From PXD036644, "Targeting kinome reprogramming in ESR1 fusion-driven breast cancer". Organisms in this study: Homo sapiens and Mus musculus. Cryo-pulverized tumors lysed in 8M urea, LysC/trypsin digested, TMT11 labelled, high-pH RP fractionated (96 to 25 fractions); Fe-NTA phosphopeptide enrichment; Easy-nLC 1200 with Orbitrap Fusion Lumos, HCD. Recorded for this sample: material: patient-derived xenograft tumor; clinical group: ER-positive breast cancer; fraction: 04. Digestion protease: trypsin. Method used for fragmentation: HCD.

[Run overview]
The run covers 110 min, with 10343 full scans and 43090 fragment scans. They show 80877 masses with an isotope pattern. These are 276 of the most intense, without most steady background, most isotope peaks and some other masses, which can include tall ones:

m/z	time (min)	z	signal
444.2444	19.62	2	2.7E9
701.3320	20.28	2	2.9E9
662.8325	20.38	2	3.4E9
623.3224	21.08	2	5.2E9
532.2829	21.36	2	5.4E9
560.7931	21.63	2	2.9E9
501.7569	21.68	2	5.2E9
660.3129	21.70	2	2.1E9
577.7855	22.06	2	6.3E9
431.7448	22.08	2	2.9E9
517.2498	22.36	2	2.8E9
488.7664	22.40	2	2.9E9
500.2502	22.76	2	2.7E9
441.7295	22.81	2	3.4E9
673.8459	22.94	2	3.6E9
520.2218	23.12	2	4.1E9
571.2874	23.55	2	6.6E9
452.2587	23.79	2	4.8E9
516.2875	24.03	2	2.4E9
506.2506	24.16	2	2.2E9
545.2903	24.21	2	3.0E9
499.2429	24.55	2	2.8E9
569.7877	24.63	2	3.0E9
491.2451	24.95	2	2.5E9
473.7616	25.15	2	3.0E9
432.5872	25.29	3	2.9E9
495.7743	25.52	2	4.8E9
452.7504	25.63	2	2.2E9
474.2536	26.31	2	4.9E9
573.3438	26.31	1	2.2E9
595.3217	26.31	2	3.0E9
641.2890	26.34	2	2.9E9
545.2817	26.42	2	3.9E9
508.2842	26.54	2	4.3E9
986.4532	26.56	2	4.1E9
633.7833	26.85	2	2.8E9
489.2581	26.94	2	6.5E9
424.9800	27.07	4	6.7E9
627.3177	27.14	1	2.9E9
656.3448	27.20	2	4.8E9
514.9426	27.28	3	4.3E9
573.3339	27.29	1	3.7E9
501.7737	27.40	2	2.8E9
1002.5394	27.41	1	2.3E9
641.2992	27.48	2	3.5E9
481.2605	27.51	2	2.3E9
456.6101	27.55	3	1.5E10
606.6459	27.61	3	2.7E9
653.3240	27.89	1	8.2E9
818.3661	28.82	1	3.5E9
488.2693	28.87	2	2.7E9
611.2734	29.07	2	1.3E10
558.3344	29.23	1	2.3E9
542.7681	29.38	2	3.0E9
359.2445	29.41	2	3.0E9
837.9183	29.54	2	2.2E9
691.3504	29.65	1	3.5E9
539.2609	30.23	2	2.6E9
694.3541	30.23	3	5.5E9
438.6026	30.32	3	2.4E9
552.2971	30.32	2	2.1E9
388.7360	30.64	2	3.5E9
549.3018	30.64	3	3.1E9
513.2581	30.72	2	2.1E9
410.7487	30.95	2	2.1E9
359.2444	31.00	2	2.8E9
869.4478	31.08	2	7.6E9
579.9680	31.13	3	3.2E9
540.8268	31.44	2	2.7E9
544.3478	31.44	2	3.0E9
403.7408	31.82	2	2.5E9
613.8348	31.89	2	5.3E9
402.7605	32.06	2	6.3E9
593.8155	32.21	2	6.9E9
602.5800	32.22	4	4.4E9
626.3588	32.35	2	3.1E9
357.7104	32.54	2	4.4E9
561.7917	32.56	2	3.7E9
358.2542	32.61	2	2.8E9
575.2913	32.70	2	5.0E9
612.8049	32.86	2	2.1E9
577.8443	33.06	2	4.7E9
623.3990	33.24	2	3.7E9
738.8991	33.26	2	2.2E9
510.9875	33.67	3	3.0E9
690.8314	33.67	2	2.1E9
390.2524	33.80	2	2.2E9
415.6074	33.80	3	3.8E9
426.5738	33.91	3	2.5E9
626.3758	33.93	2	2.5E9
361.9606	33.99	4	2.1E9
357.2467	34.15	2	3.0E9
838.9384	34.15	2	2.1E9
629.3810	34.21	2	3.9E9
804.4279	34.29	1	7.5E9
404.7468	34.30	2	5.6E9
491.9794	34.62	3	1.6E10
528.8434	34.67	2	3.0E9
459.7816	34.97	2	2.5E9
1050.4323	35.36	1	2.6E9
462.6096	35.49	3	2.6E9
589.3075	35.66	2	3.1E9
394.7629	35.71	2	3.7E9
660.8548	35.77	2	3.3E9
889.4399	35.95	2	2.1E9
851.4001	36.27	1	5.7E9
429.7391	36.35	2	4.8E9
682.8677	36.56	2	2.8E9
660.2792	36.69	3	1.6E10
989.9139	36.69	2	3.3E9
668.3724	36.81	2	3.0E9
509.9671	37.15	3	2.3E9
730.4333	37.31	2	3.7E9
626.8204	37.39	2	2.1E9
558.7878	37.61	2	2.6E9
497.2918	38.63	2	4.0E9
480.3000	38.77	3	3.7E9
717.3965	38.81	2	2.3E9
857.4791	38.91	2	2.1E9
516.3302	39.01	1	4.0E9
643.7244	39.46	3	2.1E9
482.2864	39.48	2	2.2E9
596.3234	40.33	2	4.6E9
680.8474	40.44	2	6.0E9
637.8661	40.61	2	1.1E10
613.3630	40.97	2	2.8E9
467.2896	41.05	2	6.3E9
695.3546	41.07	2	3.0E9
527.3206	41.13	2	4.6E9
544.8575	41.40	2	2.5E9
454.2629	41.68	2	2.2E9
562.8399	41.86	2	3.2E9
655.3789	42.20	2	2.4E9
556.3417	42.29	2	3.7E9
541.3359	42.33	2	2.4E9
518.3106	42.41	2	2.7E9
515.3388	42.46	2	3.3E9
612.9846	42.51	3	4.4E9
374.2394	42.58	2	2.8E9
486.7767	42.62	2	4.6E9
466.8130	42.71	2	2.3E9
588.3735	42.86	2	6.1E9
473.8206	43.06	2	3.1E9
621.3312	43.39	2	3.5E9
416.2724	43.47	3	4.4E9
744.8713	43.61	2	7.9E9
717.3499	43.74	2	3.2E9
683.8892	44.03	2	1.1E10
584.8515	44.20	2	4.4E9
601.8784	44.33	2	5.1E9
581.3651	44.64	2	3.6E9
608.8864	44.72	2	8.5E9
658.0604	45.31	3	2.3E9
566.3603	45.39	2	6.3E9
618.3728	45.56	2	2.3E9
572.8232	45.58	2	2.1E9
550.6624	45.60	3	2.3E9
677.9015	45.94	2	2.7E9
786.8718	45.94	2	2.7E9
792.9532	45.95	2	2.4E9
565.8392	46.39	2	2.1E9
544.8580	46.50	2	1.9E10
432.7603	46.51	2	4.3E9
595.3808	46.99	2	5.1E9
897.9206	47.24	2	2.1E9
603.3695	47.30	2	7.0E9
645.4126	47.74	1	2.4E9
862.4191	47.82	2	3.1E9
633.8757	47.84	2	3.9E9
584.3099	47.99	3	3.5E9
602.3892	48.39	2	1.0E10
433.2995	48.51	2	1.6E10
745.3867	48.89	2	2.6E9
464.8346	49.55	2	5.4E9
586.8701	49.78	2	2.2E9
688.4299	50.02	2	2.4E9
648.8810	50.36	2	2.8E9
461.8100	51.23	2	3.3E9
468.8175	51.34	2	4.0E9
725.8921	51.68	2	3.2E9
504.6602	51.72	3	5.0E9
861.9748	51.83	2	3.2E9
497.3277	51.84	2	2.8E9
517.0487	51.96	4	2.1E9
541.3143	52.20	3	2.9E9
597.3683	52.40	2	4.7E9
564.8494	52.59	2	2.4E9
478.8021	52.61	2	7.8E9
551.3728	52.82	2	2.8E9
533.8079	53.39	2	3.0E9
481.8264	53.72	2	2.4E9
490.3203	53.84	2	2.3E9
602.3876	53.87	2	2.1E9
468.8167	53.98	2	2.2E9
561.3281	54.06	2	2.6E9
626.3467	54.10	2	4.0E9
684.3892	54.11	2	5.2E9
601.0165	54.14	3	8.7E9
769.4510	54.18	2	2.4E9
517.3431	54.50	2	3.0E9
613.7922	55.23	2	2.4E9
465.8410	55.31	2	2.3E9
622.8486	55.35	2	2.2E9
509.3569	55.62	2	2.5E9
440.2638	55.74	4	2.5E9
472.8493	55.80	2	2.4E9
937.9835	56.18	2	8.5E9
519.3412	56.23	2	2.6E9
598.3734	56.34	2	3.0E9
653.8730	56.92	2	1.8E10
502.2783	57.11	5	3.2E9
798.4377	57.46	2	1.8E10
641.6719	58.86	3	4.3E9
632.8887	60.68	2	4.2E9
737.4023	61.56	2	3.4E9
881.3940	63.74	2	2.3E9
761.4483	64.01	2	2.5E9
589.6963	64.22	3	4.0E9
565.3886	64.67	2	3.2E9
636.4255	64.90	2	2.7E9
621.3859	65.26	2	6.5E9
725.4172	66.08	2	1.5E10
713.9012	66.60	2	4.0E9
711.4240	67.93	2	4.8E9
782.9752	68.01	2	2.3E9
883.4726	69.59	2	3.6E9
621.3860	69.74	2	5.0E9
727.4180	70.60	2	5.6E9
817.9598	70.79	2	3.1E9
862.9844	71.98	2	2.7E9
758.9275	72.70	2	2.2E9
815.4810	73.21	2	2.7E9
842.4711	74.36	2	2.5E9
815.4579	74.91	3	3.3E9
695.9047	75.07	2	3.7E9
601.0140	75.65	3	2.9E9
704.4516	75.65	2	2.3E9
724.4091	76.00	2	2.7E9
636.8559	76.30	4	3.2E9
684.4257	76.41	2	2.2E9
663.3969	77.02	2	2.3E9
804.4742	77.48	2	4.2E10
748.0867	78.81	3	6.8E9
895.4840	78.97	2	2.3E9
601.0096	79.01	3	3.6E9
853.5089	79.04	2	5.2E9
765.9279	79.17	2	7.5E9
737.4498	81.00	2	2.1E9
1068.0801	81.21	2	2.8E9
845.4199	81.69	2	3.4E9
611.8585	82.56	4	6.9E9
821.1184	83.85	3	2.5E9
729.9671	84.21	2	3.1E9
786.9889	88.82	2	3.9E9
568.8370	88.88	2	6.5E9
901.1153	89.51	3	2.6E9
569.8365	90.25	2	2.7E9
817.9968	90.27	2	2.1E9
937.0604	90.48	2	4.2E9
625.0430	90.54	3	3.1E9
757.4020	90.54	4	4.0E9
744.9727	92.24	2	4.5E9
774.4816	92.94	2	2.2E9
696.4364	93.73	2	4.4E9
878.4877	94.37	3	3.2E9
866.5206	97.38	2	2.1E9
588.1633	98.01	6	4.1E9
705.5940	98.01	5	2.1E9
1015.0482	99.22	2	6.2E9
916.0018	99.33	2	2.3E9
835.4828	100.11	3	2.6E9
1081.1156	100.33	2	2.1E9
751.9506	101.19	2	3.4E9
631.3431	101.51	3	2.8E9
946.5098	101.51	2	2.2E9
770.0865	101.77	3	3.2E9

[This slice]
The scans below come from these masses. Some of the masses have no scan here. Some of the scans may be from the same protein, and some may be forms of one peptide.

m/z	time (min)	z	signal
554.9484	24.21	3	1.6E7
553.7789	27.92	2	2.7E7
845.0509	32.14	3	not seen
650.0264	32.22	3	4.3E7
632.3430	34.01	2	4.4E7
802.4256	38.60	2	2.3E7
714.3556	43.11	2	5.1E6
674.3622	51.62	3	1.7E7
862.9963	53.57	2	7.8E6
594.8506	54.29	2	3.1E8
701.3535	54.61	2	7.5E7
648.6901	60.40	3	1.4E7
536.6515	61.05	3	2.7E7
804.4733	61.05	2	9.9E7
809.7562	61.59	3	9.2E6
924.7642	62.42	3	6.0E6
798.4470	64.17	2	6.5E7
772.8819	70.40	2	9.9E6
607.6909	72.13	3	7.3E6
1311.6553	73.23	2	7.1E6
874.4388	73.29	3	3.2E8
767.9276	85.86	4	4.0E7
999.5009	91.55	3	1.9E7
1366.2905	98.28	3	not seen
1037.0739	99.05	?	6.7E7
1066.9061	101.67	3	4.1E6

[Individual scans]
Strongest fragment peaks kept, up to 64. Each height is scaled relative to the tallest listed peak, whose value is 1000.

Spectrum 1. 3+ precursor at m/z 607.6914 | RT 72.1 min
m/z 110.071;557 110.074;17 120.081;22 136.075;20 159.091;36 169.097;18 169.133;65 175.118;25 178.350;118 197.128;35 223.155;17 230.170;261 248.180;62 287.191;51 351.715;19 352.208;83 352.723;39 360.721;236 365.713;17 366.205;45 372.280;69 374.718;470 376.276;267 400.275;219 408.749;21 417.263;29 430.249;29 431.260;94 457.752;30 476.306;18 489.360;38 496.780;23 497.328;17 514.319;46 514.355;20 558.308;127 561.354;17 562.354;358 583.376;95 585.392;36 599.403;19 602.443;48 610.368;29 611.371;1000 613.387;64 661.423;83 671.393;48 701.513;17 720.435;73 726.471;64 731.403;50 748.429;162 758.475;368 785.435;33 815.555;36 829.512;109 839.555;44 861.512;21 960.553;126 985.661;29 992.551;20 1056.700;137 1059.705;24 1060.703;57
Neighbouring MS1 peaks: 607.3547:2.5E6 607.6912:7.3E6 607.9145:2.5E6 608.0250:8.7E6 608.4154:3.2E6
Fragment matches:
  376.28 y_1 +K[+229.1629]
  562.35 y_2 +W
  661.42 y_3 +V
  758.48 y_4 +P
  829.51 y_5 +A
  960.55 y_6 +M
  287.19 b_1 +[+229.1629]-G
  400.28 b_2 +L
  497.33 b_3 +P
  611.37 b_4 +N
  748.43 b_5 +H
  374.72 b_5^2+
  861.51 b_6 +I
  431.26 b_6^2+
  992.55 b_7 +M
  496.78 b_7^2+
  731.40 b_5-NH3
  365.71 b_5-H2O^2+
  366.21 b_5-NH3^2+
  372.28 a_2
  583.38 a_4
  720.44 a_5
  169.10 internal-AP
  169.13 internal-PV-CO
  197.13 internal-PV
  110.07 imm. H
  159.09 imm. W
  230.17 intact tag
What it could be: {"[+229.1629]-GLPNHIMAPVWK[+229.1629]": "secure"}

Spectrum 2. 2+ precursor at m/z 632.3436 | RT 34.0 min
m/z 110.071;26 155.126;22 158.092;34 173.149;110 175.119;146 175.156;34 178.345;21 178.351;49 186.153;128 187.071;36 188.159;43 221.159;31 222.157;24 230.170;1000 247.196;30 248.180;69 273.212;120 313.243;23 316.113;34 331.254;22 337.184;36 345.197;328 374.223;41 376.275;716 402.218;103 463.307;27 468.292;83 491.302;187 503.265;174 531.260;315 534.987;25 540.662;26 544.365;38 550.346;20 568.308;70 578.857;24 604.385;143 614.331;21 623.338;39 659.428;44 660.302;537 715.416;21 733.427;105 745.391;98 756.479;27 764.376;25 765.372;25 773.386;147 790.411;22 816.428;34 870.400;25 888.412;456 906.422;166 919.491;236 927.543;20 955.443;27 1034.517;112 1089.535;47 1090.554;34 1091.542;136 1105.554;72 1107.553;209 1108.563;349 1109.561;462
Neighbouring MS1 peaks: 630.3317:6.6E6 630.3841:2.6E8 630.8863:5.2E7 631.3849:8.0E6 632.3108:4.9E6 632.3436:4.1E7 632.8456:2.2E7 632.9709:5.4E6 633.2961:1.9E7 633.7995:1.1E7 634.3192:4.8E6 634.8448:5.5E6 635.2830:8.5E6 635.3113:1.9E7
Fragment matches:
  376.28 y_1 +K[+229.1629]
  491.30 y_2 +D
  604.39 y_3 +I
  733.43 y_4 +E
  919.49 y_6 +GE
  345.20 b_1 +[+229.1629]-D
  402.22 b_2 +G
  531.26 b_3 +E
  660.30 b_4 +E
  773.39 b_5 +I
  888.41 b_6 +D
  715.42 y_4-H2O
  870.40 b_6-H2O
  374.22 a_2
  503.27 a_3
  745.39 a_5
  623.34 precursor-H2O^2+
  187.07 internal-GE
  316.11 internal-GEE
  230.17 intact tag
What it could be: {"[+229.1629]-DGEEIDK[+229.1629]": "secure"}

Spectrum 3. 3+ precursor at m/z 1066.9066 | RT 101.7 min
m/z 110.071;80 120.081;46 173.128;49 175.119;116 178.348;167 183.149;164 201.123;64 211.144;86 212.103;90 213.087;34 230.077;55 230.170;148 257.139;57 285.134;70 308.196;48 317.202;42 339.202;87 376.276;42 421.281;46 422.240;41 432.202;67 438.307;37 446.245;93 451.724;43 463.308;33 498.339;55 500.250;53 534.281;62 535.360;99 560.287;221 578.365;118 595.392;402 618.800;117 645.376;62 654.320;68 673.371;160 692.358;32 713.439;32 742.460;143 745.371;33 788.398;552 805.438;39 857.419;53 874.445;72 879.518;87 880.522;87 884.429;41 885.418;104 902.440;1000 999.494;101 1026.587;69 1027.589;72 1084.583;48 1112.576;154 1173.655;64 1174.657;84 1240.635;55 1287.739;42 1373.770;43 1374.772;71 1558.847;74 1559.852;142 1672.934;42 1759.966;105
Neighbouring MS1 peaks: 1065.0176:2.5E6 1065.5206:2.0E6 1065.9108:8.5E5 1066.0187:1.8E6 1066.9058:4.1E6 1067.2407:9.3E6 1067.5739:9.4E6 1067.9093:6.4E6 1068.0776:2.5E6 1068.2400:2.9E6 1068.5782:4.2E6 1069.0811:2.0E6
Fragment matches:
  175.12 y_1 +R
  498.34 y_4 +PLL
  595.39 y_5 +P
  742.46 y_6 +F
  879.52 y_7 +H
  1026.59 y_8 +F
  1173.66 y_9 +F
  1373.77 y_11 +SL
  1558.85 y_13 +GQ
  317.20 b_1 +[+229.1629]-S
  446.25 b_2 +E
  560.29 b_3 +N
  673.37 b_4 +L
  788.40 b_5 +D
  902.44 b_6 +N
  999.49 b_7 +P
  1112.58 b_8 +I
  1240.64 b_9 +Q
  578.37 y_5-NH3
  884.43 b_6-H2O
  885.42 b_6-NH3
  645.38 a_4
  874.45 a_6
  1084.58 a_8
  173.13 internal-TV-CO
  183.15 internal-PI-CO
  201.12 internal-TV
  211.14 internal-PI
  212.10 internal-NP
  230.08 internal-DN
  257.14 internal-FH-CO
  285.13 internal-FH
  308.20 internal-PPL
  339.20 internal-PIQ
  421.28 internal-PPLL
  432.20 internal-FFH
  110.07 imm. H
  120.08 imm. F
  230.17 intact tag
  880.52 y_7 isotope
  1027.59 y_8 isotope
  1174.66 y_9 isotope
  1374.77 y_11 isotope
What it could be: {"[+229.1629]-SENLDNPIQTVSLGQSLFFHFPPLLR": "secure"}

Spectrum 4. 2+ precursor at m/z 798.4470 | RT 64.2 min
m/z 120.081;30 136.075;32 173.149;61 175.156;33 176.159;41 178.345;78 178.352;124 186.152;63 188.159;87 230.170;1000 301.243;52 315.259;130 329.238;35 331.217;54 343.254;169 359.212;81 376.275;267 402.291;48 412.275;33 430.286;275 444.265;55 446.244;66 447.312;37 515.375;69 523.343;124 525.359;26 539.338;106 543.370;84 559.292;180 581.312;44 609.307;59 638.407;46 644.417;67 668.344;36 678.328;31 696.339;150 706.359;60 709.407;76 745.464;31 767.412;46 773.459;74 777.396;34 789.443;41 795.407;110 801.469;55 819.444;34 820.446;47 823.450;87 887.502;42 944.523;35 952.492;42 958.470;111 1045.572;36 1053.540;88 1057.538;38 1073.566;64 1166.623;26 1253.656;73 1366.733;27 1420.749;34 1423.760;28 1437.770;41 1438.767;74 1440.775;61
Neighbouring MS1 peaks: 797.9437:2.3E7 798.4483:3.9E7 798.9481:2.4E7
Fragment matches:
  376.28 y_1 +K[+229.1629]
  523.34 y_2 +F
  709.41 y_4 +GE
  823.45 y_5 +N
  952.49 y_6 +E
  1053.54 y_7 +T
  1166.62 y_8 +I
  1253.66 y_9 +S
  343.25 b_1 +[+229.1629]-L
  430.29 b_2 +S
  543.37 b_3 +I
  644.42 b_4 +T
  773.46 b_5 +E
  887.50 b_6 +N
  944.52 b_7 +G
  1073.57 b_8 +E
  412.28 b_2-H2O
  525.36 b_3-H2O
  315.26 a_1
  402.29 a_2
  515.38 a_3
  745.46 a_5
  1045.57 a_8
  789.44 precursor-H2O^2+
  120.08 imm. F
  230.17 intact tag
What it could be: {"[+229.1629]-LSITENGEFK[+229.1629]": "probable"}
Apparently also in the isolation window: [+229.1629]-ESYSVYVYK[+229.1629], 2+, precursor 798.44. Ions: b_2 446.24, y_2 539.34, b_3 609.31, y_3 638.41, b_4 696.34, b_5 795.41, y_4 801.47, b_6 958.47, b_7 1057.54

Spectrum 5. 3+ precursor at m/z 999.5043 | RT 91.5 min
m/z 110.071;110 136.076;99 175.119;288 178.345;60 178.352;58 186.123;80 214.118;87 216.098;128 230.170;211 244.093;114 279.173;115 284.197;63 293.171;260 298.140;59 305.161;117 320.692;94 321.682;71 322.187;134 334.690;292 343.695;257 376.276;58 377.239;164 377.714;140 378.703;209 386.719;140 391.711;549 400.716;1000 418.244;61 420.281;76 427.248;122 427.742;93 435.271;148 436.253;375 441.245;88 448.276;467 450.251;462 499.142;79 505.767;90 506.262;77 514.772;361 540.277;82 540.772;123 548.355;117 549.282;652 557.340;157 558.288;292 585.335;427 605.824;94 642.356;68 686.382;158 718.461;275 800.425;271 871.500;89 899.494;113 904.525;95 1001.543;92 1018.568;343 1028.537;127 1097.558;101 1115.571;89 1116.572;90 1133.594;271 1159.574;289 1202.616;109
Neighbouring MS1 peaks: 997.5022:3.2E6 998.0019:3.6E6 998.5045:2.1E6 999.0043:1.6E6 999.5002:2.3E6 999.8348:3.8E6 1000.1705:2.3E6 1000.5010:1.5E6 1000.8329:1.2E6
Fragment matches: nothing assigned
What it could be: no confident match

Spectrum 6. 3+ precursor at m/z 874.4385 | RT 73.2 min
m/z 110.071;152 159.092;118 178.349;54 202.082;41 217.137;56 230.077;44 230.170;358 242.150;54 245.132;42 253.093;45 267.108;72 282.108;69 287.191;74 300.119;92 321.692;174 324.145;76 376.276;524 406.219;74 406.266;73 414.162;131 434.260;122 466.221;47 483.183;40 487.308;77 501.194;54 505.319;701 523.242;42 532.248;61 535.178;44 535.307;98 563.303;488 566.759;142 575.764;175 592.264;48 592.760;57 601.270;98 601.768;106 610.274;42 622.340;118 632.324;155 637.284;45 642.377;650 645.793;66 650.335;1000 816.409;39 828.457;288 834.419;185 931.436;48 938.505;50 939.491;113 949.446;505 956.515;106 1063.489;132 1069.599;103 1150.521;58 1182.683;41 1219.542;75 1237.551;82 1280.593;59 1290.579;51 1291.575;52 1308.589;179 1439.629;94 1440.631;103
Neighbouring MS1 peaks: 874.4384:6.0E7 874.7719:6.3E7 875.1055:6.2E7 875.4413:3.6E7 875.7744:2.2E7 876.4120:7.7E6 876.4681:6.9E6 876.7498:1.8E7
Fragment matches:
  376.28 y_1 +K[+229.1629]
  505.32 y_2 +E
  642.38 y_3 +H
  321.69 y_3^2+
  828.46 y_4 +W
  956.52 y_5 +Q
  1069.60 y_6 +L
  535.31 y_6^2+
  1182.68 y_7 +L
  287.19 b_1 +[+229.1629]-G
  434.26 b_2 +F
  563.30 b_3 +E
  650.34 b_4 +S
  834.42 b_6 +PS
  949.45 b_7 +D
  1063.49 b_8 +N
  1150.52 b_9 +S
  1237.55 b_10 +S
  1308.59 b_11 +A
  1439.63 b_12 +M
  487.31 y_2-H2O
  406.22 y_4-NH3^2+
  938.51 y_5-H2O
  939.49 y_5-NH3
  632.32 b_4-H2O
  816.41 b_6-H2O
  931.44 b_7-H2O
  1219.54 b_10-H2O
  1290.58 b_11-H2O
  1291.58 b_11-NH3
  406.27 a_2
  622.34 a_4
  1280.59 a_11
  202.08 internal-NS
  217.14 internal-ML-CO
  230.08 internal-DN
  242.15 internal-LQ
  245.13 internal-ML
  267.11 internal-HE
  282.11 internal-PSD-H2O
  300.12 internal-PSD
  324.15 internal-WH
  414.16 internal-PSDN
  501.19 internal-PSDNS
  110.07 imm. H
  159.09 imm. W
  230.17 intact tag
  1440.63 b_12 isotope
What it could be: {"[+229.1629]-GFESPSDNSSAMLLQWHEK[+229.1629]": "secure"}

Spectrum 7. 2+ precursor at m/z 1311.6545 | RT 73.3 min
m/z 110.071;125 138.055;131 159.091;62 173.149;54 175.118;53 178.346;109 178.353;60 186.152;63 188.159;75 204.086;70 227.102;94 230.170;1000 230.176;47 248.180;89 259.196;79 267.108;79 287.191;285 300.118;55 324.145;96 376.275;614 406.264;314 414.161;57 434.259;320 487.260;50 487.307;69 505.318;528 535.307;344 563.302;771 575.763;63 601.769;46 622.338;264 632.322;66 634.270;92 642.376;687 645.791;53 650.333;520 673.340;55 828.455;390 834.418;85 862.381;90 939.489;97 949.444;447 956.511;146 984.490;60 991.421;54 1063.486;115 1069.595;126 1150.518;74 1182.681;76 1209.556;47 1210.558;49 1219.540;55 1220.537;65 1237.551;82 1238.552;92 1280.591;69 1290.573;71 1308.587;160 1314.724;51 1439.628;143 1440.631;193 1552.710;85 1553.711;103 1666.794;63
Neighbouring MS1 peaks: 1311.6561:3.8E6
Fragment matches:
  376.28 y_1 +K[+229.1629]
  505.32 y_2 +E
  642.38 y_3 +H
  828.46 y_4 +W
  956.51 y_5 +Q
  1069.60 y_6 +L
  1182.68 y_7 +L
  287.19 b_1 +[+229.1629]-G
  434.26 b_2 +F
  563.30 b_3 +E
  650.33 b_4 +S
  834.42 b_6 +PS
  949.44 b_7 +D
  1063.49 b_8 +N
  1150.52 b_9 +S
  1237.55 b_10 +S
  1308.59 b_11 +A
  1439.63 b_12 +M
  1552.71 b_13 +L
  487.31 y_2-H2O
  939.49 y_5-NH3
  632.32 b_4-H2O
  1219.54 b_10-H2O
  1290.57 b_11-H2O
  259.20 a_1
  406.26 a_2
  535.31 a_3
  622.34 a_4
  1209.56 a_10
  1280.59 a_11
  267.11 internal-HE
  300.12 internal-PSD
  324.15 internal-WH
  414.16 internal-PSDN
  110.07 imm. H
  159.09 imm. W
  230.17 intact tag
  1210.56 a_10 isotope
  1220.54 b_10-H2O isotope
  1238.55 b_10 isotope
  1440.63 b_12 isotope
  1553.71 b_13 isotope
What it could be: {"[+229.1629]-GFESPSDNSSAMLLQWHEK[+229.1629] selected as M+1": "secure"}

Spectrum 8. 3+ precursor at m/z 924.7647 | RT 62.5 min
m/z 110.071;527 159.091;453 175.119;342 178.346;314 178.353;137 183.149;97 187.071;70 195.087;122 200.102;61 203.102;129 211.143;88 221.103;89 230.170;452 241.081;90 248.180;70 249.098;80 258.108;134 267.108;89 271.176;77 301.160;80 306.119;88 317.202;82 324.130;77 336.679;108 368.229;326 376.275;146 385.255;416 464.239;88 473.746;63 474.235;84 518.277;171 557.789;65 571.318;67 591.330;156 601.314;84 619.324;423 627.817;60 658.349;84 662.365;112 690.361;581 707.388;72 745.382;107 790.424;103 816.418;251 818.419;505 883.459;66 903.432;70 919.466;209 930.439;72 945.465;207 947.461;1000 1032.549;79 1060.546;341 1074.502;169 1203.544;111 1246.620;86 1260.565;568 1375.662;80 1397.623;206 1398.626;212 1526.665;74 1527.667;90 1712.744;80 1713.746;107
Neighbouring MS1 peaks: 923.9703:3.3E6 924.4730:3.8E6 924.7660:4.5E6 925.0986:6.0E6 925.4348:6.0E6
Fragment matches:
  175.12 y_1 +R
  385.26 y_3 +PL
  571.32 y_5 +GE
  658.35 y_6 +S
  745.38 y_7 +S
  816.42 y_8 +A
  945.47 y_9 +E
  1074.50 y_10 +E
  1203.54 y_11 +E
  1260.57 y_12 +G
  1397.62 y_13 +H
  1526.67 y_14 +E
  1712.74 y_15 +W
  317.20 b_1 +[+229.1629]-S
  518.28 b_3 +SN
  619.32 b_4 +T
  690.36 b_5 +A
  818.42 b_6 +Q
  947.46 b_7 +E
  1060.55 b_8 +I
  1246.62 b_9 +W
  1375.66 b_10 +E
  271.18 y_2-NH3
  368.23 y_3-NH3
  601.31 b_4-H2O
  930.44 b_7-NH3
  591.33 a_4
  662.37 a_5
  790.42 a_6
  919.47 a_7
  1032.55 a_8
  183.15 internal-PL-CO
  187.07 internal-GE
  195.09 internal-HG
  200.10 internal-AQ
  211.14 internal-PL
  249.10 internal-EH-H2O
  258.11 internal-QE
  267.11 internal-EH
  306.12 internal-EHG-H2O
  324.13 internal-EHG
  110.07 imm. H
  159.09 imm. W
  230.17 intact tag
  1398.63 y_13 isotope
  1527.67 y_14 isotope
  1713.75 y_15 isotope
What it could be: {"[+229.1629]-SSNTAQEIWEHGEEEASSGEPLR": "secure"}

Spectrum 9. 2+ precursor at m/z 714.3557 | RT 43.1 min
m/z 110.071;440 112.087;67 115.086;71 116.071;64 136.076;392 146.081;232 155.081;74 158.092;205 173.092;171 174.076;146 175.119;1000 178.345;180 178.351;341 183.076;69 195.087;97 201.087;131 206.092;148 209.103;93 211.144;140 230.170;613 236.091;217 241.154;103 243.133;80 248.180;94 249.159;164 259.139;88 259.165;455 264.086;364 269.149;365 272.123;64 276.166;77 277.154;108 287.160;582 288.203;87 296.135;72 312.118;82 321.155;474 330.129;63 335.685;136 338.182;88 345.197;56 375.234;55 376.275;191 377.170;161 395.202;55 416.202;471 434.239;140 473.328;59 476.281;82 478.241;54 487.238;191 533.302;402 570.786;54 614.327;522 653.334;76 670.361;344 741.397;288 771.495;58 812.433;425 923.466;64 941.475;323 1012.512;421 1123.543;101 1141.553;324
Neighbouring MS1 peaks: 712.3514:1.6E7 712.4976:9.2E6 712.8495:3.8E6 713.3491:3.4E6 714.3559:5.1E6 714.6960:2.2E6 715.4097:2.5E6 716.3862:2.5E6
Fragment matches: nothing assigned
What it could be: unknown

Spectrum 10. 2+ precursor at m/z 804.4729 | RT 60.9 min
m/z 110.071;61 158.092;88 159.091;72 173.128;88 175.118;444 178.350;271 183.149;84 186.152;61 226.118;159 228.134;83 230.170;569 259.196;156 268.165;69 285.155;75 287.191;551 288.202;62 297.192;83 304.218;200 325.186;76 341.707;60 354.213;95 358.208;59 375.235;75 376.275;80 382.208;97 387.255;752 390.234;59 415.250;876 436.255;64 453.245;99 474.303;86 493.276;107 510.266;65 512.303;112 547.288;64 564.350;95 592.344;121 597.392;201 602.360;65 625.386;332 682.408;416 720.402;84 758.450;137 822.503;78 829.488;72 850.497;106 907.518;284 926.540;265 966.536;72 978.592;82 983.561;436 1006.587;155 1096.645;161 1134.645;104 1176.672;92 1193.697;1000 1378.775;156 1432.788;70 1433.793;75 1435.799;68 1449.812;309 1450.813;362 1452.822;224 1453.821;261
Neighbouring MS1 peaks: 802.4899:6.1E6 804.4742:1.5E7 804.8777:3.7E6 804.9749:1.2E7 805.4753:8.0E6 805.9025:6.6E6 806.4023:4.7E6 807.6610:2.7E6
Fragment matches:
  175.12 y_1 +R
  288.20 y_2 +L
  375.24 y_3 +S
  474.30 y_4 +V
  602.36 y_5 +Q
  758.45 y_7 +GV
  829.49 y_8 +A
  926.54 y_9 +P
  983.56 y_10 +G
  1096.65 y_11 +L
  1193.70 y_12 +P
  287.19 b_1 +[+229.1629]-G
  415.25 b_2 +Q
  512.30 b_3 +P
  625.39 b_4 +L
  682.41 b_5 +G
  850.50 b_7 +PA
  907.52 b_8 +G
  1006.59 b_9 +V
  1134.65 b_10 +Q
  158.09 y_1-NH3
  358.21 y_3-NH3
  966.54 y_10-NH3
  1176.67 y_12-NH3
  259.20 a_1
  387.26 a_2
  597.39 a_4
  822.50 a_7
  978.59 a_9
  226.12 internal-QP
  228.13 internal-VQ
  268.17 internal-PLG
  285.16 internal-GVQ
  325.19 internal-PAGV
  436.26 internal-PLGPA
  453.25 internal-PAGVQ
  493.28 internal-PLGPAG
  230.17 intact tag
What it could be: {"[+229.1629]-GQPLGPAGVQVSLR": "secure"}

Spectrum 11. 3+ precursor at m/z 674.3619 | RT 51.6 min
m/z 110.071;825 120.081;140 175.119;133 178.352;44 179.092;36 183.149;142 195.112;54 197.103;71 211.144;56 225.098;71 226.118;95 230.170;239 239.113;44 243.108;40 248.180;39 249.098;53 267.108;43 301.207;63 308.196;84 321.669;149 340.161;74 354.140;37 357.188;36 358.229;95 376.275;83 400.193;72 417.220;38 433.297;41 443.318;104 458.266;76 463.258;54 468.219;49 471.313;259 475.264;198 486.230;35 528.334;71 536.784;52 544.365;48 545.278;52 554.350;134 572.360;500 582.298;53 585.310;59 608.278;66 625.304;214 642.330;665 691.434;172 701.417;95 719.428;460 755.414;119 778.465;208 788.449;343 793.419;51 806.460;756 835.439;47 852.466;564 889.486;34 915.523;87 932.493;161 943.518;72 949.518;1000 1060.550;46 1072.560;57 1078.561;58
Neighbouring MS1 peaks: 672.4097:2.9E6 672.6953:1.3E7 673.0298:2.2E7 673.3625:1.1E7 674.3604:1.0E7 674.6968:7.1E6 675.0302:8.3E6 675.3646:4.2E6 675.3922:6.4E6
Fragment matches:
  175.12 y_1 +R
  417.22 y_3 +NQ
  545.28 y_4 +Q
  642.33 y_5 +P
  321.67 y_5^2+
  755.41 y_6 +L
  852.47 y_7 +P
  949.52 y_8 +P
  475.26 y_8^2+
  1078.56 y_9 +E
  301.21 b_1 +[+229.1629]-A
  358.23 b_2 +G
  471.31 b_3 +L
  572.36 b_4 +T
  719.43 b_5 +F
  806.46 b_6 +S
  943.52 b_7 +H
  1072.56 b_8 +E
  536.78 b_8^2+
  585.31 b_9^2+ +P
  400.19 y_3-NH3
  625.30 y_5-NH3
  835.44 y_7-NH3
  932.49 y_8-NH3
  1060.55 y_9-H2O
  554.35 b_4-H2O
  701.42 b_5-H2O
  788.45 b_6-H2O
  463.26 b_7-H2O^2+
  443.32 a_3
  544.37 a_4
  691.43 a_5
  778.47 a_6
  915.52 a_7
  183.15 internal-PL-CO
  195.11 internal-PP
  197.10 internal-SH-CO
  211.14 internal-PL
  225.10 internal-SH
  226.12 internal-PQ
  239.11 internal-HE-CO
  243.11 internal-QN
  249.10 internal-HE-H2O
  267.11 internal-HE
  308.20 internal-PPL
  340.16 internal-PQN
  354.14 internal-SHE
  468.22 internal-PQNQ
  110.07 imm. H
  120.08 imm. F
  230.17 intact tag
What it could be: {"[+229.1629]-AGLTFSHEPPLPQNQR": "secure"}

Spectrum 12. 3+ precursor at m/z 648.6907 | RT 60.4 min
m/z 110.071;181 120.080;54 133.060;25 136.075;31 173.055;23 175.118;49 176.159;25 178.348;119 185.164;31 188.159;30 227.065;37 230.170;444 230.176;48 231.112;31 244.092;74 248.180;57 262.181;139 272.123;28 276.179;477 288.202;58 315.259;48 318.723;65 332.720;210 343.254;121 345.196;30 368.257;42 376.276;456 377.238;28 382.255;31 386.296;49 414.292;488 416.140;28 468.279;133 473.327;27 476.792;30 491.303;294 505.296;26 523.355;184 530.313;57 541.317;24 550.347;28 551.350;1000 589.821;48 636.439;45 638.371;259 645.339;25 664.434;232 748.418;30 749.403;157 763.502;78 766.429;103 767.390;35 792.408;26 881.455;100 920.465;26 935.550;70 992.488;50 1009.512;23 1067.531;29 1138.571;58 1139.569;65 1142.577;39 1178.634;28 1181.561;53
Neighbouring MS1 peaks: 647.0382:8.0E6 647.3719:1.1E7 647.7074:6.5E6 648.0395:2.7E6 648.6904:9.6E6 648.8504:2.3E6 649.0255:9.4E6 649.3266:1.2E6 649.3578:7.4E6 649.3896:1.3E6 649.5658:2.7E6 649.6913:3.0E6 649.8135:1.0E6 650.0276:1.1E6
Fragment matches:
  376.28 y_1 +K[+229.1629]
  491.30 y_2 +D
  638.37 y_3 +F
  766.43 y_4 +Q
  881.46 y_5 +D
  1009.51 y_6 +Q
  1181.56 y_8 +GD
  343.25 b_1 +[+229.1629]-L
  414.29 b_2 +A
  551.35 b_3 +H
  276.18 b_3^2+
  664.43 b_4 +L
  332.72 b_4^2+
  763.50 b_5 +V
  382.26 b_5^2+
  935.55 b_7 +GD
  468.28 b_7^2+
  1178.63 b_9 +QD
  589.82 b_9^2+
  748.42 y_4-H2O
  749.40 y_4-NH3
  992.49 y_6-NH3
  792.41 y_12-H2O^2+
  645.34 b_10-NH3^2+
  315.26 a_1
  386.30 a_2
  523.36 a_3
  636.44 a_4
  173.06 internal-GD
  244.09 internal-DQ
  272.12 internal-VGD
  416.14 internal-GDQD
  110.07 imm. H
  120.08 imm. F
  230.17 intact tag
What it could be: {"[+229.1629]-LAHLVGDQDQFDK[+229.1629]": "secure"}

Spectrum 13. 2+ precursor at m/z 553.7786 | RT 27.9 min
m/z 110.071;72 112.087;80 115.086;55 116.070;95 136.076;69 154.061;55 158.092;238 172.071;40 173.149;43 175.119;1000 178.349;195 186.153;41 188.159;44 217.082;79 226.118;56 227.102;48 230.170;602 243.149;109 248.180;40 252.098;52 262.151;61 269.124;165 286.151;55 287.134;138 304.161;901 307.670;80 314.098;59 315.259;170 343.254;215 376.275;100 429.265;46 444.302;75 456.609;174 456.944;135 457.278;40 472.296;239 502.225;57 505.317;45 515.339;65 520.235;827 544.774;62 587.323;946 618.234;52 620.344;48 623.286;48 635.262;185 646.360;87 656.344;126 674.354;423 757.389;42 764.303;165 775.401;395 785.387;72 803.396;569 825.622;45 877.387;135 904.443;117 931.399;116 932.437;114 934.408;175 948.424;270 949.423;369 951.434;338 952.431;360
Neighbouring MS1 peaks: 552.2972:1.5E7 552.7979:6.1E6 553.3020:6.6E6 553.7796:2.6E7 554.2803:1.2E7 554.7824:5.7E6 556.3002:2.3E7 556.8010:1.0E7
Fragment matches:
  175.12 y_1 +R
  304.16 y_2 +E
  520.24 y_4 +SE
  635.26 y_5 +D
  764.30 y_6 +E
  343.25 b_1 +[+229.1629]-L
  472.30 b_2 +E
  587.32 b_3 +D
  674.35 b_4 +S
  803.40 b_5 +E
  932.44 b_6 +E
  158.09 y_1-NH3
  286.15 y_2-H2O
  287.13 y_2-NH3
  502.23 y_4-H2O
  618.23 y_5-NH3
  656.34 b_4-H2O
  785.39 b_5-H2O
  315.26 a_1
  444.30 a_2
  646.36 a_4
  775.40 a_5
  904.44 a_6
  544.77 precursor-H2O^2+
  217.08 internal-SE
  112.09 imm. R-NH3
  230.17 intact tag
What it could be: {"[+229.1629]-LEDSEER": "secure"}

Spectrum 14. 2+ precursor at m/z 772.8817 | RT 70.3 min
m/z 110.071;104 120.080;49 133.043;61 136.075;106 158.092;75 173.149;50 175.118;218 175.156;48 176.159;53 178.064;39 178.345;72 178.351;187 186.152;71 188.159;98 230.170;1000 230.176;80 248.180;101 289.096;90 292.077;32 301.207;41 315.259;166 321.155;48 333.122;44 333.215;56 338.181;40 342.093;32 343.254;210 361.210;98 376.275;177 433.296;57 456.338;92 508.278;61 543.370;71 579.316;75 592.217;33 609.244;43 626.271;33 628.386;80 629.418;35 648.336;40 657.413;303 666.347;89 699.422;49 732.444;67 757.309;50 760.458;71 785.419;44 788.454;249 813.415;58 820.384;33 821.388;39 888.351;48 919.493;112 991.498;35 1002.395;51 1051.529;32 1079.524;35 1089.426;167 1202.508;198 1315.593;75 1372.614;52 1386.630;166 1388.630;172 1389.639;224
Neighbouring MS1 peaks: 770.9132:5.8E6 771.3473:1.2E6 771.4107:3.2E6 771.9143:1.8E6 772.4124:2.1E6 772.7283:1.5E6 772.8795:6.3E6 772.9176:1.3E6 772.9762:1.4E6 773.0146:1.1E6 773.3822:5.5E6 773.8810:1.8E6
Fragment matches:
  175.12 y_1 +R
  338.18 y_2 +Y
  626.27 y_4 +C[+57.0215]Q
  757.31 y_5 +M
  888.35 y_6 +M
  1002.40 y_7 +N
  1089.43 y_8 +S
  1202.51 y_9 +L
  343.25 b_1 +[+229.1629]-L
  456.34 b_2 +L
  543.37 b_3 +S
  657.41 b_4 +N
  788.45 b_5 +M
  919.49 b_6 +M
  1079.52 b_7 +C[+57.0215]
  158.09 y_1-NH3
  321.16 y_2-NH3
  609.24 y_4-NH3
  315.26 a_1
  629.42 a_4
  760.46 a_5
  1051.53 a_7
  333.12 internal-SNM
  133.04 imm. C(cam)
  136.08 imm. Y
  230.17 intact tag
What it could be: {"[+229.1629]-LLSNMMC[+57.0215]QYR": "secure"}

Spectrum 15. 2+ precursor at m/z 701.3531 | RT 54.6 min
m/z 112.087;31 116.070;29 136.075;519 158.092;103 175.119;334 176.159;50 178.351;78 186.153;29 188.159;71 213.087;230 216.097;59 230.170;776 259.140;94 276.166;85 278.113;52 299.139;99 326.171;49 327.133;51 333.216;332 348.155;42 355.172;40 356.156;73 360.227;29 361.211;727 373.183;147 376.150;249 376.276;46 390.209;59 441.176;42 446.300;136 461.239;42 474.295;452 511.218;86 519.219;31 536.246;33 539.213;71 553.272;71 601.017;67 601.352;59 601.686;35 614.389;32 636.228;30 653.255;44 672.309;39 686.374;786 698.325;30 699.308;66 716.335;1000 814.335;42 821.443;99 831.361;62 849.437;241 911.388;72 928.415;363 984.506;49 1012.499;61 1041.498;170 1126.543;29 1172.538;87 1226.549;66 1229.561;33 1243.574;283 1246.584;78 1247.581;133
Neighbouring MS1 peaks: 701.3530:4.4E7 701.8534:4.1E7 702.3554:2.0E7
Fragment matches:
  175.12 y_1 +R
  276.17 y_2 +T
  390.21 y_3 +N
  553.27 y_4 +Y
  716.34 y_5 +Y
  831.36 y_6 +D
  928.42 y_7 +P
  1041.50 y_8 +L
  361.21 b_1 +[+229.1629]-M
  474.30 b_2 +L
  686.37 b_4 +PD
  849.44 b_5 +Y
  1012.50 b_6 +Y
  1126.54 b_7 +N
  158.09 y_1-NH3
  259.14 y_2-NH3
  373.18 y_3-NH3
  536.25 y_4-NH3
  698.33 y_5-H2O
  699.31 y_5-NH3
  814.34 y_6-NH3
  911.39 y_7-NH3
  333.22 a_1
  446.30 a_2
  821.44 a_5
  984.51 a_6
  213.09 internal-PD
  216.10 internal-NT
  278.11 internal-YN
  299.14 internal-YY-CO
  326.17 internal-LPD
  327.13 internal-YY
  376.15 internal-PDY
  441.18 internal-YYN
  539.21 internal-PDYY
  653.26 internal-PDYYN
  112.09 imm. R-NH3
  136.08 imm. Y
  230.17 intact tag
What it could be: {"[+229.1629]-MLPDYYNTR": "secure"}

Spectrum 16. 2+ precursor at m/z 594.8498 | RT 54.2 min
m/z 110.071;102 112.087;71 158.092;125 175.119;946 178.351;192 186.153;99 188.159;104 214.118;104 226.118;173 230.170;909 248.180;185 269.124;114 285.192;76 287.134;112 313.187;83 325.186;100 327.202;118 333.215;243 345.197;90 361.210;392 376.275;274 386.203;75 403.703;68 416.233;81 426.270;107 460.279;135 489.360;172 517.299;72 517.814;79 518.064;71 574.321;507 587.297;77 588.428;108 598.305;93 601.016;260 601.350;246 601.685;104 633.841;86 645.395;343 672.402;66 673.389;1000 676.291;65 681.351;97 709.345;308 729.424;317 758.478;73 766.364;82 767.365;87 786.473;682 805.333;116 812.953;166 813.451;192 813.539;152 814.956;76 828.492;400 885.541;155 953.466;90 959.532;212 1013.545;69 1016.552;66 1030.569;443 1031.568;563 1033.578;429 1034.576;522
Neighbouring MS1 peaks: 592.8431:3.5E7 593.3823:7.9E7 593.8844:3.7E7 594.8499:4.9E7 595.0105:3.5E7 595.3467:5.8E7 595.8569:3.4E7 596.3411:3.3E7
Fragment matches:
  175.12 y_1 +R
  672.40 y_6
  729.42 y_7 +G
  828.49 y_8 +V
  361.21 b_1 +[+229.1629]-M
  460.28 b_2 +V
  517.30 b_3 +G
  574.32 b_4 +G
  673.39 b_5 +V
  786.47 b_6 +L
  885.54 b_7 +V
  158.09 y_1-NH3
  287.13 y_2-NH3
  386.20 y_3-NH3
  333.22 a_1
  645.40 a_5
  758.48 a_6
  214.12 internal-VGG
  313.19 internal-VGGV
  327.20 internal-GGVL
  112.09 imm. R-NH3
  230.17 intact tag
What it could be: {"[+229.1629]-MVGGVLVER": "secure"}

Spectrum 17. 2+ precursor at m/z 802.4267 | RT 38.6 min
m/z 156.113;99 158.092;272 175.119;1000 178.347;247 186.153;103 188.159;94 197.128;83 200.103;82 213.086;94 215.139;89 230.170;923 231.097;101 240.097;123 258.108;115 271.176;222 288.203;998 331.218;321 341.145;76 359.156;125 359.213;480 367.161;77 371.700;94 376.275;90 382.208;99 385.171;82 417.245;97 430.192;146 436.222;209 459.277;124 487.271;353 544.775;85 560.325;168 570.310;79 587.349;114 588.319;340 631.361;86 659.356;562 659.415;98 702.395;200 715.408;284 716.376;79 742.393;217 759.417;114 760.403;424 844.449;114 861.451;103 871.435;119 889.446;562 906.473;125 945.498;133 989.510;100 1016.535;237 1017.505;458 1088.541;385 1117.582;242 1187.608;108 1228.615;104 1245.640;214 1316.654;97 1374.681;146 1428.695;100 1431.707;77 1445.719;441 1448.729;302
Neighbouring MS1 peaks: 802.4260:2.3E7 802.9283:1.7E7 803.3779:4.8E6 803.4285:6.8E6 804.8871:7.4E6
Fragment matches:
  175.12 y_1 +R
  288.20 y_2 +I
  417.25 y_3 +E
  587.35 y_5 +AV
  715.41 y_6 +Q
  844.45 y_7 +E
  945.50 y_8 +T
  1016.54 y_9 +A
  1117.58 y_10 +T
  1245.64 y_11 +Q
  359.21 b_1 +[+229.1629]-E
  487.27 b_2 +Q
  588.32 b_3 +T
  659.36 b_4 +A
  760.40 b_5 +T
  889.45 b_6 +E
  1017.51 b_7 +Q
  1088.54 b_8 +A
  1187.61 b_9 +V
  1316.65 b_10 +E
  158.09 y_1-NH3
  271.18 y_2-NH3
  1228.62 y_11-NH3
  570.31 b_3-H2O
  742.39 b_5-H2O
  871.44 b_6-H2O
  331.22 a_1
  459.28 a_2
  560.33 a_3
  631.36 a_4
  861.45 a_6
  989.51 a_7
  200.10 internal-QA
  213.09 internal-TE-H2O
  231.10 internal-TE
  240.10 internal-EQ-H2O
  258.11 internal-EQ
  341.15 internal-TEQ-H2O
  359.16 internal-TEQ
  430.19 internal-ATEQ
  230.17 intact tag
What it could be: {"[+229.1629]-EQTATEQAVEIR": "secure"}

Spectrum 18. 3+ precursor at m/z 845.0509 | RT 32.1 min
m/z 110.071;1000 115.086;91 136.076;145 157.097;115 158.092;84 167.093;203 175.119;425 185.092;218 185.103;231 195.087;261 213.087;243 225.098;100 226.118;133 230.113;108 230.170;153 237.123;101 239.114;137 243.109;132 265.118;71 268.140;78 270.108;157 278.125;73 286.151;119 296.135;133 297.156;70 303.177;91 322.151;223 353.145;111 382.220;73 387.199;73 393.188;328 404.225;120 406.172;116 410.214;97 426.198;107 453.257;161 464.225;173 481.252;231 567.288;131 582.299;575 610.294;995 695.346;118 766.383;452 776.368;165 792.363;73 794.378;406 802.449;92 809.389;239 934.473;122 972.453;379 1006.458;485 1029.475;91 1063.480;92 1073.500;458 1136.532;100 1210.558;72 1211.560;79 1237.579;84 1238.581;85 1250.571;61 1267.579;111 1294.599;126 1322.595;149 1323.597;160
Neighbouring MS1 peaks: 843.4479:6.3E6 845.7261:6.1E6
Fragment matches: nothing assigned
What it could be: unknown

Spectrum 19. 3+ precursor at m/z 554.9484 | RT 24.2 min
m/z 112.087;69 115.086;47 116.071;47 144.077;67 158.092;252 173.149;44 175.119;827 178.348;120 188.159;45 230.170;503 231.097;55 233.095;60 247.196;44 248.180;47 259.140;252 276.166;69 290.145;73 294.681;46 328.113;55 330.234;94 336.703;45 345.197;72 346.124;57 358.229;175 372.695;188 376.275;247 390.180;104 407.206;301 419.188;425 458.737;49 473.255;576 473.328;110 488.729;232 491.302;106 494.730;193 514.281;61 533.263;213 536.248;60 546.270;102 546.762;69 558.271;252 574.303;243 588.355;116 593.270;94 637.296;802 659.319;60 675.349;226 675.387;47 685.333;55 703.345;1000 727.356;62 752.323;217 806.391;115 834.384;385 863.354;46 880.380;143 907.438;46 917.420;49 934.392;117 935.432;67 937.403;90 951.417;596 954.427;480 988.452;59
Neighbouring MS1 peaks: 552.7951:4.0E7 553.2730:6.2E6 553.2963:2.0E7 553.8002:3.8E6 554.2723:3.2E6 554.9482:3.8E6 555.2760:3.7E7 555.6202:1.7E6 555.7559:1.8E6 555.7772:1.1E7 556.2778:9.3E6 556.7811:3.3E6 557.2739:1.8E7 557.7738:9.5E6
Fragment matches:
  376.28 y_1 +K[+229.1629]
  491.30 y_2 +N[+0.9840]
  588.36 y_3 +P
  294.68 y_3^2+
  675.39 y_4 +S
  372.70 b_4^2+
  988.45 b_6 +ED
  494.73 b_6^2+
  727.36 b_4-NH3
  112.09 imm. R-NH3
  230.17 intact tag
What it could be: {"[+229.1629]-RNEDEDSPN[+0.9840]K[+229.1629]": "favoured"}

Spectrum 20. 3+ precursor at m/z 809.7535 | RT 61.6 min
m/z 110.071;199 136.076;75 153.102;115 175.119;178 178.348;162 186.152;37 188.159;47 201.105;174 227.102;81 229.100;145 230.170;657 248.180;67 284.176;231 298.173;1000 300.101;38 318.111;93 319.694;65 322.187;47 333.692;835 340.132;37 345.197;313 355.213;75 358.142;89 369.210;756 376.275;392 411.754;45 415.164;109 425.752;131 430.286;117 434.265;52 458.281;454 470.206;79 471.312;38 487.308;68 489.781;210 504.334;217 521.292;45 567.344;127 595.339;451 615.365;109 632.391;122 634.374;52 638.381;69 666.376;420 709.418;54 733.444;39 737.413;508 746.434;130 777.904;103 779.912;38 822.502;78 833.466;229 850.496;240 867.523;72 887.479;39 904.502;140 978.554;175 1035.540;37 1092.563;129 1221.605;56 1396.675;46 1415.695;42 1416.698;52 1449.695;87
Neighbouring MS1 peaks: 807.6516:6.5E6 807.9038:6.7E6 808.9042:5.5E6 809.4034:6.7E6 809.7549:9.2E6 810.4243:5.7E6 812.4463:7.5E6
Fragment matches:
  376.28 y_1 +K[+229.1629]
  504.33 y_2 +Q
  632.39 y_3 +Q
  746.43 y_4 +N
  833.47 y_5 +S
  904.50 y_6 +A
  1035.54 y_7 +M
  1092.56 y_8 +G
  1221.61 y_9 +E
  1449.70 y_11 +PM
  345.20 b_1 +[+229.1629]-D
  458.28 b_2 +I
  595.34 b_3 +H
  298.17 b_3^2+
  666.38 b_4 +A
  333.69 b_4^2+
  737.41 b_5 +A
  369.21 b_5^2+
  850.50 b_6 +L
  425.75 b_6^2+
  978.55 b_7 +Q
  489.78 b_7^2+
  487.31 y_2-NH3
  615.37 y_3-NH3
  887.48 y_6-NH3
  430.29 a_2
  567.34 a_3
  638.38 a_4
  709.42 a_5
  822.50 a_6
  201.11 internal-PM-CO
  229.10 internal-PM
  300.10 internal-MEG-H2O
  318.11 internal-MEG
  322.19 internal-IHA
  340.13 internal-PME-H2O
  358.14 internal-PME
  415.16 internal-PMEG
  110.07 imm. H
  230.17 intact tag
What it could be: {"[+229.1629]-DIHAALQPMEGMASNQQK[+229.1629]": "secure"}

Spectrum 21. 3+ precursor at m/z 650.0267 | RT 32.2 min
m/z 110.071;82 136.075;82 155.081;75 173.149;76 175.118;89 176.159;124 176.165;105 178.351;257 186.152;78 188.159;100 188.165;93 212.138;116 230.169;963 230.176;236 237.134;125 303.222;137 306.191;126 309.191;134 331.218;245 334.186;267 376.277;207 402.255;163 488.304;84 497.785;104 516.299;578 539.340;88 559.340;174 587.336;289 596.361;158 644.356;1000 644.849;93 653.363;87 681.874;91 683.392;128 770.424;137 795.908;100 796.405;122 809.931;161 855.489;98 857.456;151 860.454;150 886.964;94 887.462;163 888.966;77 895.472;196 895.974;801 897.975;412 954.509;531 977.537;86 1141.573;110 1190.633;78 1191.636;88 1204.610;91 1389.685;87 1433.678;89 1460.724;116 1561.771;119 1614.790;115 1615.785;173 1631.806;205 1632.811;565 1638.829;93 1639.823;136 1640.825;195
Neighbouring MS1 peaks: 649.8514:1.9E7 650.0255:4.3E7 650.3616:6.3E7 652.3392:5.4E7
Fragment matches:
  376.28 y_1 +K[+229.1629]
  539.34 y_2 +Y
  596.36 y_3 +G
  683.39 y_4 +S
  770.42 y_5 +S
  857.46 y_6 +S
  954.51 y_7 +P
  331.22 b_1 +[+229.1629]-T
  402.26 b_2 +A
  516.30 b_3 +N
  587.34 b_4 +A
  644.36 b_5 +G
  497.79 b_8^2+ +PPR
  1190.63 y_9-NH3
  977.54 b_8-NH3
  303.22 a_1
  488.30 a_3
  559.34 a_4
  136.08 imm. Y
  230.17 intact tag
  1191.64 y_9-NH3 isotope
What it could be: {"[+229.1629]-TANAGPPRPSSSGYK[+229.1629]": "secure"}

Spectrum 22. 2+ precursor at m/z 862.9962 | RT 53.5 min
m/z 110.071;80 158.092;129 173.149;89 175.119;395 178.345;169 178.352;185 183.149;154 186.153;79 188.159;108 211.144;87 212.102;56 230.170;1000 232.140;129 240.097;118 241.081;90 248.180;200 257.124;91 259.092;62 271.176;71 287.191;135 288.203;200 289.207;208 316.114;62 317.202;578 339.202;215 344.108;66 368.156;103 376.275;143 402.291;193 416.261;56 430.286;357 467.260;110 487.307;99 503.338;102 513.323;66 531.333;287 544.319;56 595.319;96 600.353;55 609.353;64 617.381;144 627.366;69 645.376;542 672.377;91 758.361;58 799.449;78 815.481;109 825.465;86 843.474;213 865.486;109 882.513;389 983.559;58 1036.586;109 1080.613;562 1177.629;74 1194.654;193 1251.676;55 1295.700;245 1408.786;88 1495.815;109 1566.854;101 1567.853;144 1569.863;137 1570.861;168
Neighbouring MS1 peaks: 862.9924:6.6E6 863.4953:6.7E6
Fragment matches:
  175.12 y_1 +R
  288.20 y_2 +L
  416.26 y_3 +Q
  544.32 y_4 +Q
  672.38 y_5 +Q
  882.51 y_7 +PI
  983.56 y_8 +T
  1080.61 y_9 +P
  1194.65 y_10 +N
  1295.70 y_11 +T
  1408.79 y_12 +L
  317.20 b_1 +[+229.1629]-S
  430.29 b_2 +L
  531.33 b_3 +T
  645.38 b_4 +N
  843.47 b_6 +PT
  158.09 y_1-NH3
  271.18 y_2-NH3
  865.49 y_7-NH3
  1177.63 y_10-NH3
  513.32 b_3-H2O
  627.37 b_4-H2O
  825.47 b_6-H2O
  1036.59 b_8-NH3
  289.21 a_1
  402.29 a_2
  503.34 a_3
  617.38 a_4
  815.48 a_6
  183.15 internal-PI-CO
  211.14 internal-PI
  212.10 internal-NP
  257.12 internal-QQ
  339.20 internal-PIQ
  467.26 internal-PIQQ
  595.32 internal-PIQQQ
  230.17 intact tag
What it could be: {"[+229.1629]-SLTNPTPIQQQLR": "secure"}

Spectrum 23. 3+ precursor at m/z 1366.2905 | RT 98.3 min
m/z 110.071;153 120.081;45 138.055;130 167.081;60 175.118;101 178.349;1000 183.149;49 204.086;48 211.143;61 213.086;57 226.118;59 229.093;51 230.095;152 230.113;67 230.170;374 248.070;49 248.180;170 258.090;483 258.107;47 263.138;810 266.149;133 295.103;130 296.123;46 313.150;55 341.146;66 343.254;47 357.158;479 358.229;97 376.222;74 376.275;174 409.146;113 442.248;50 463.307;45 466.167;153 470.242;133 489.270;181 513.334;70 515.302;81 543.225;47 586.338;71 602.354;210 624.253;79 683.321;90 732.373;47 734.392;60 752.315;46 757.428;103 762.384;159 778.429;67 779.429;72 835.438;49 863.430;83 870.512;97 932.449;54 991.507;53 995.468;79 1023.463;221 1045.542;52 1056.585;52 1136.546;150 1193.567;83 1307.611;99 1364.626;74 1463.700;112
Fragment matches: nothing assigned
What it could be: no peptide assigned

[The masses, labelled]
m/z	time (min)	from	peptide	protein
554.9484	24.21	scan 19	[+229.1629]-RNEDEDSPN[+0.9840]K[+229.1629] (uncertain)	RPL31, if the peptide is right
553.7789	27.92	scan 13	[+229.1629]-LEDSEER	RASAL2 (or a close relative)
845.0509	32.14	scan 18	unlabelled	-
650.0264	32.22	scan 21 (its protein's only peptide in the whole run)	[+229.1629]-TANAGPPRPSSSGYK[+229.1629]	ZNF185 (rests on one peptide)
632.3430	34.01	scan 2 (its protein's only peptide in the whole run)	[+229.1629]-DGEEIDK[+229.1629]	Mybpc1 (rests on one peptide)
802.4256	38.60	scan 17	[+229.1629]-EQTATEQAVEIR	Apobr
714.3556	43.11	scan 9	unlabelled	-
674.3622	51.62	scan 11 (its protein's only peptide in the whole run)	[+229.1629]-AGLTFSHEPPLPQNQR	Mon2 (rests on one peptide)
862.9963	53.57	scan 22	[+229.1629]-SLTNPTPIQQQLR	RASAL2
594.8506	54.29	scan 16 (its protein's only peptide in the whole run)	[+229.1629]-MVGGVLVER	Pfdn2 (rests on one peptide)
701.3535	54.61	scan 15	[+229.1629]-MLPDYYNTR	TBC1D9 (or a close relative)
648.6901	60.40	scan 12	[+229.1629]-LAHLVGDQDQFDK[+229.1629]	Rnpep
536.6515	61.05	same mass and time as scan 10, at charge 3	[+229.1629]-GQPLGPAGVQVSLR	NOMO1 (or a close relative)
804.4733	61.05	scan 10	[+229.1629]-GQPLGPAGVQVSLR	NOMO1 (or a close relative)
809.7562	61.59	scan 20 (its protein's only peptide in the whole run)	[+229.1629]-DIHAALQPMEGMASNQQK[+229.1629]	FMN1 (rests on one peptide)
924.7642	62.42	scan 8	[+229.1629]-SSNTAQEIWEHGEEEASSGEPLR	Apobr
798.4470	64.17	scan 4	[+229.1629]-LSITENGEFK[+229.1629]	RASAL2
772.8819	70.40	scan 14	[+229.1629]-LLSNMMC[+57.0215]QYR	PSMB8
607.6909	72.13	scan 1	[+229.1629]-GLPNHIMAPVWK[+229.1629]	GTF3C2
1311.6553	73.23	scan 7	[+229.1629]-GFESPSDNSSAMLLQWHEK[+229.1629] selected as M+1	ARPC5
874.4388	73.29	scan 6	[+229.1629]-GFESPSDNSSAMLLQWHEK[+229.1629]	ARPC5
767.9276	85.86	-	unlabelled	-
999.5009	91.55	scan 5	unlabelled	-
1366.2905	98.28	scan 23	unlabelled	-
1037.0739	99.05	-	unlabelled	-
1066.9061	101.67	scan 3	[+229.1629]-SENLDNPIQTVSLGQSLFFHFPPLLR	NOMO1 (or a close relative)

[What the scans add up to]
- Scans 3 and 10: 2 peptides of BOS complex subunit NOMO1 (NOMO1, Q15155, Homo sapiens). These scans cover residues 139-152 and 1080-1105 of its 1222 residues. Each could also come from a close relative.
- Scans 4, 13 and 22: 3 peptides of Ras GTPase-activating protein nGAP (RASAL2, Q9UJF2, Homo sapiens). These scans cover residues 615-627, 1032-1038 and 1126-1135 of its 1139 residues. 1 of the peptides could also come from a close relative.
- Scans 8 and 17: 2 peptides of Apolipoprotein B receptor (Apobr, Q8VBT6, Mus musculus). These scans cover residues 143-165 and 532-543 of its 942 residues.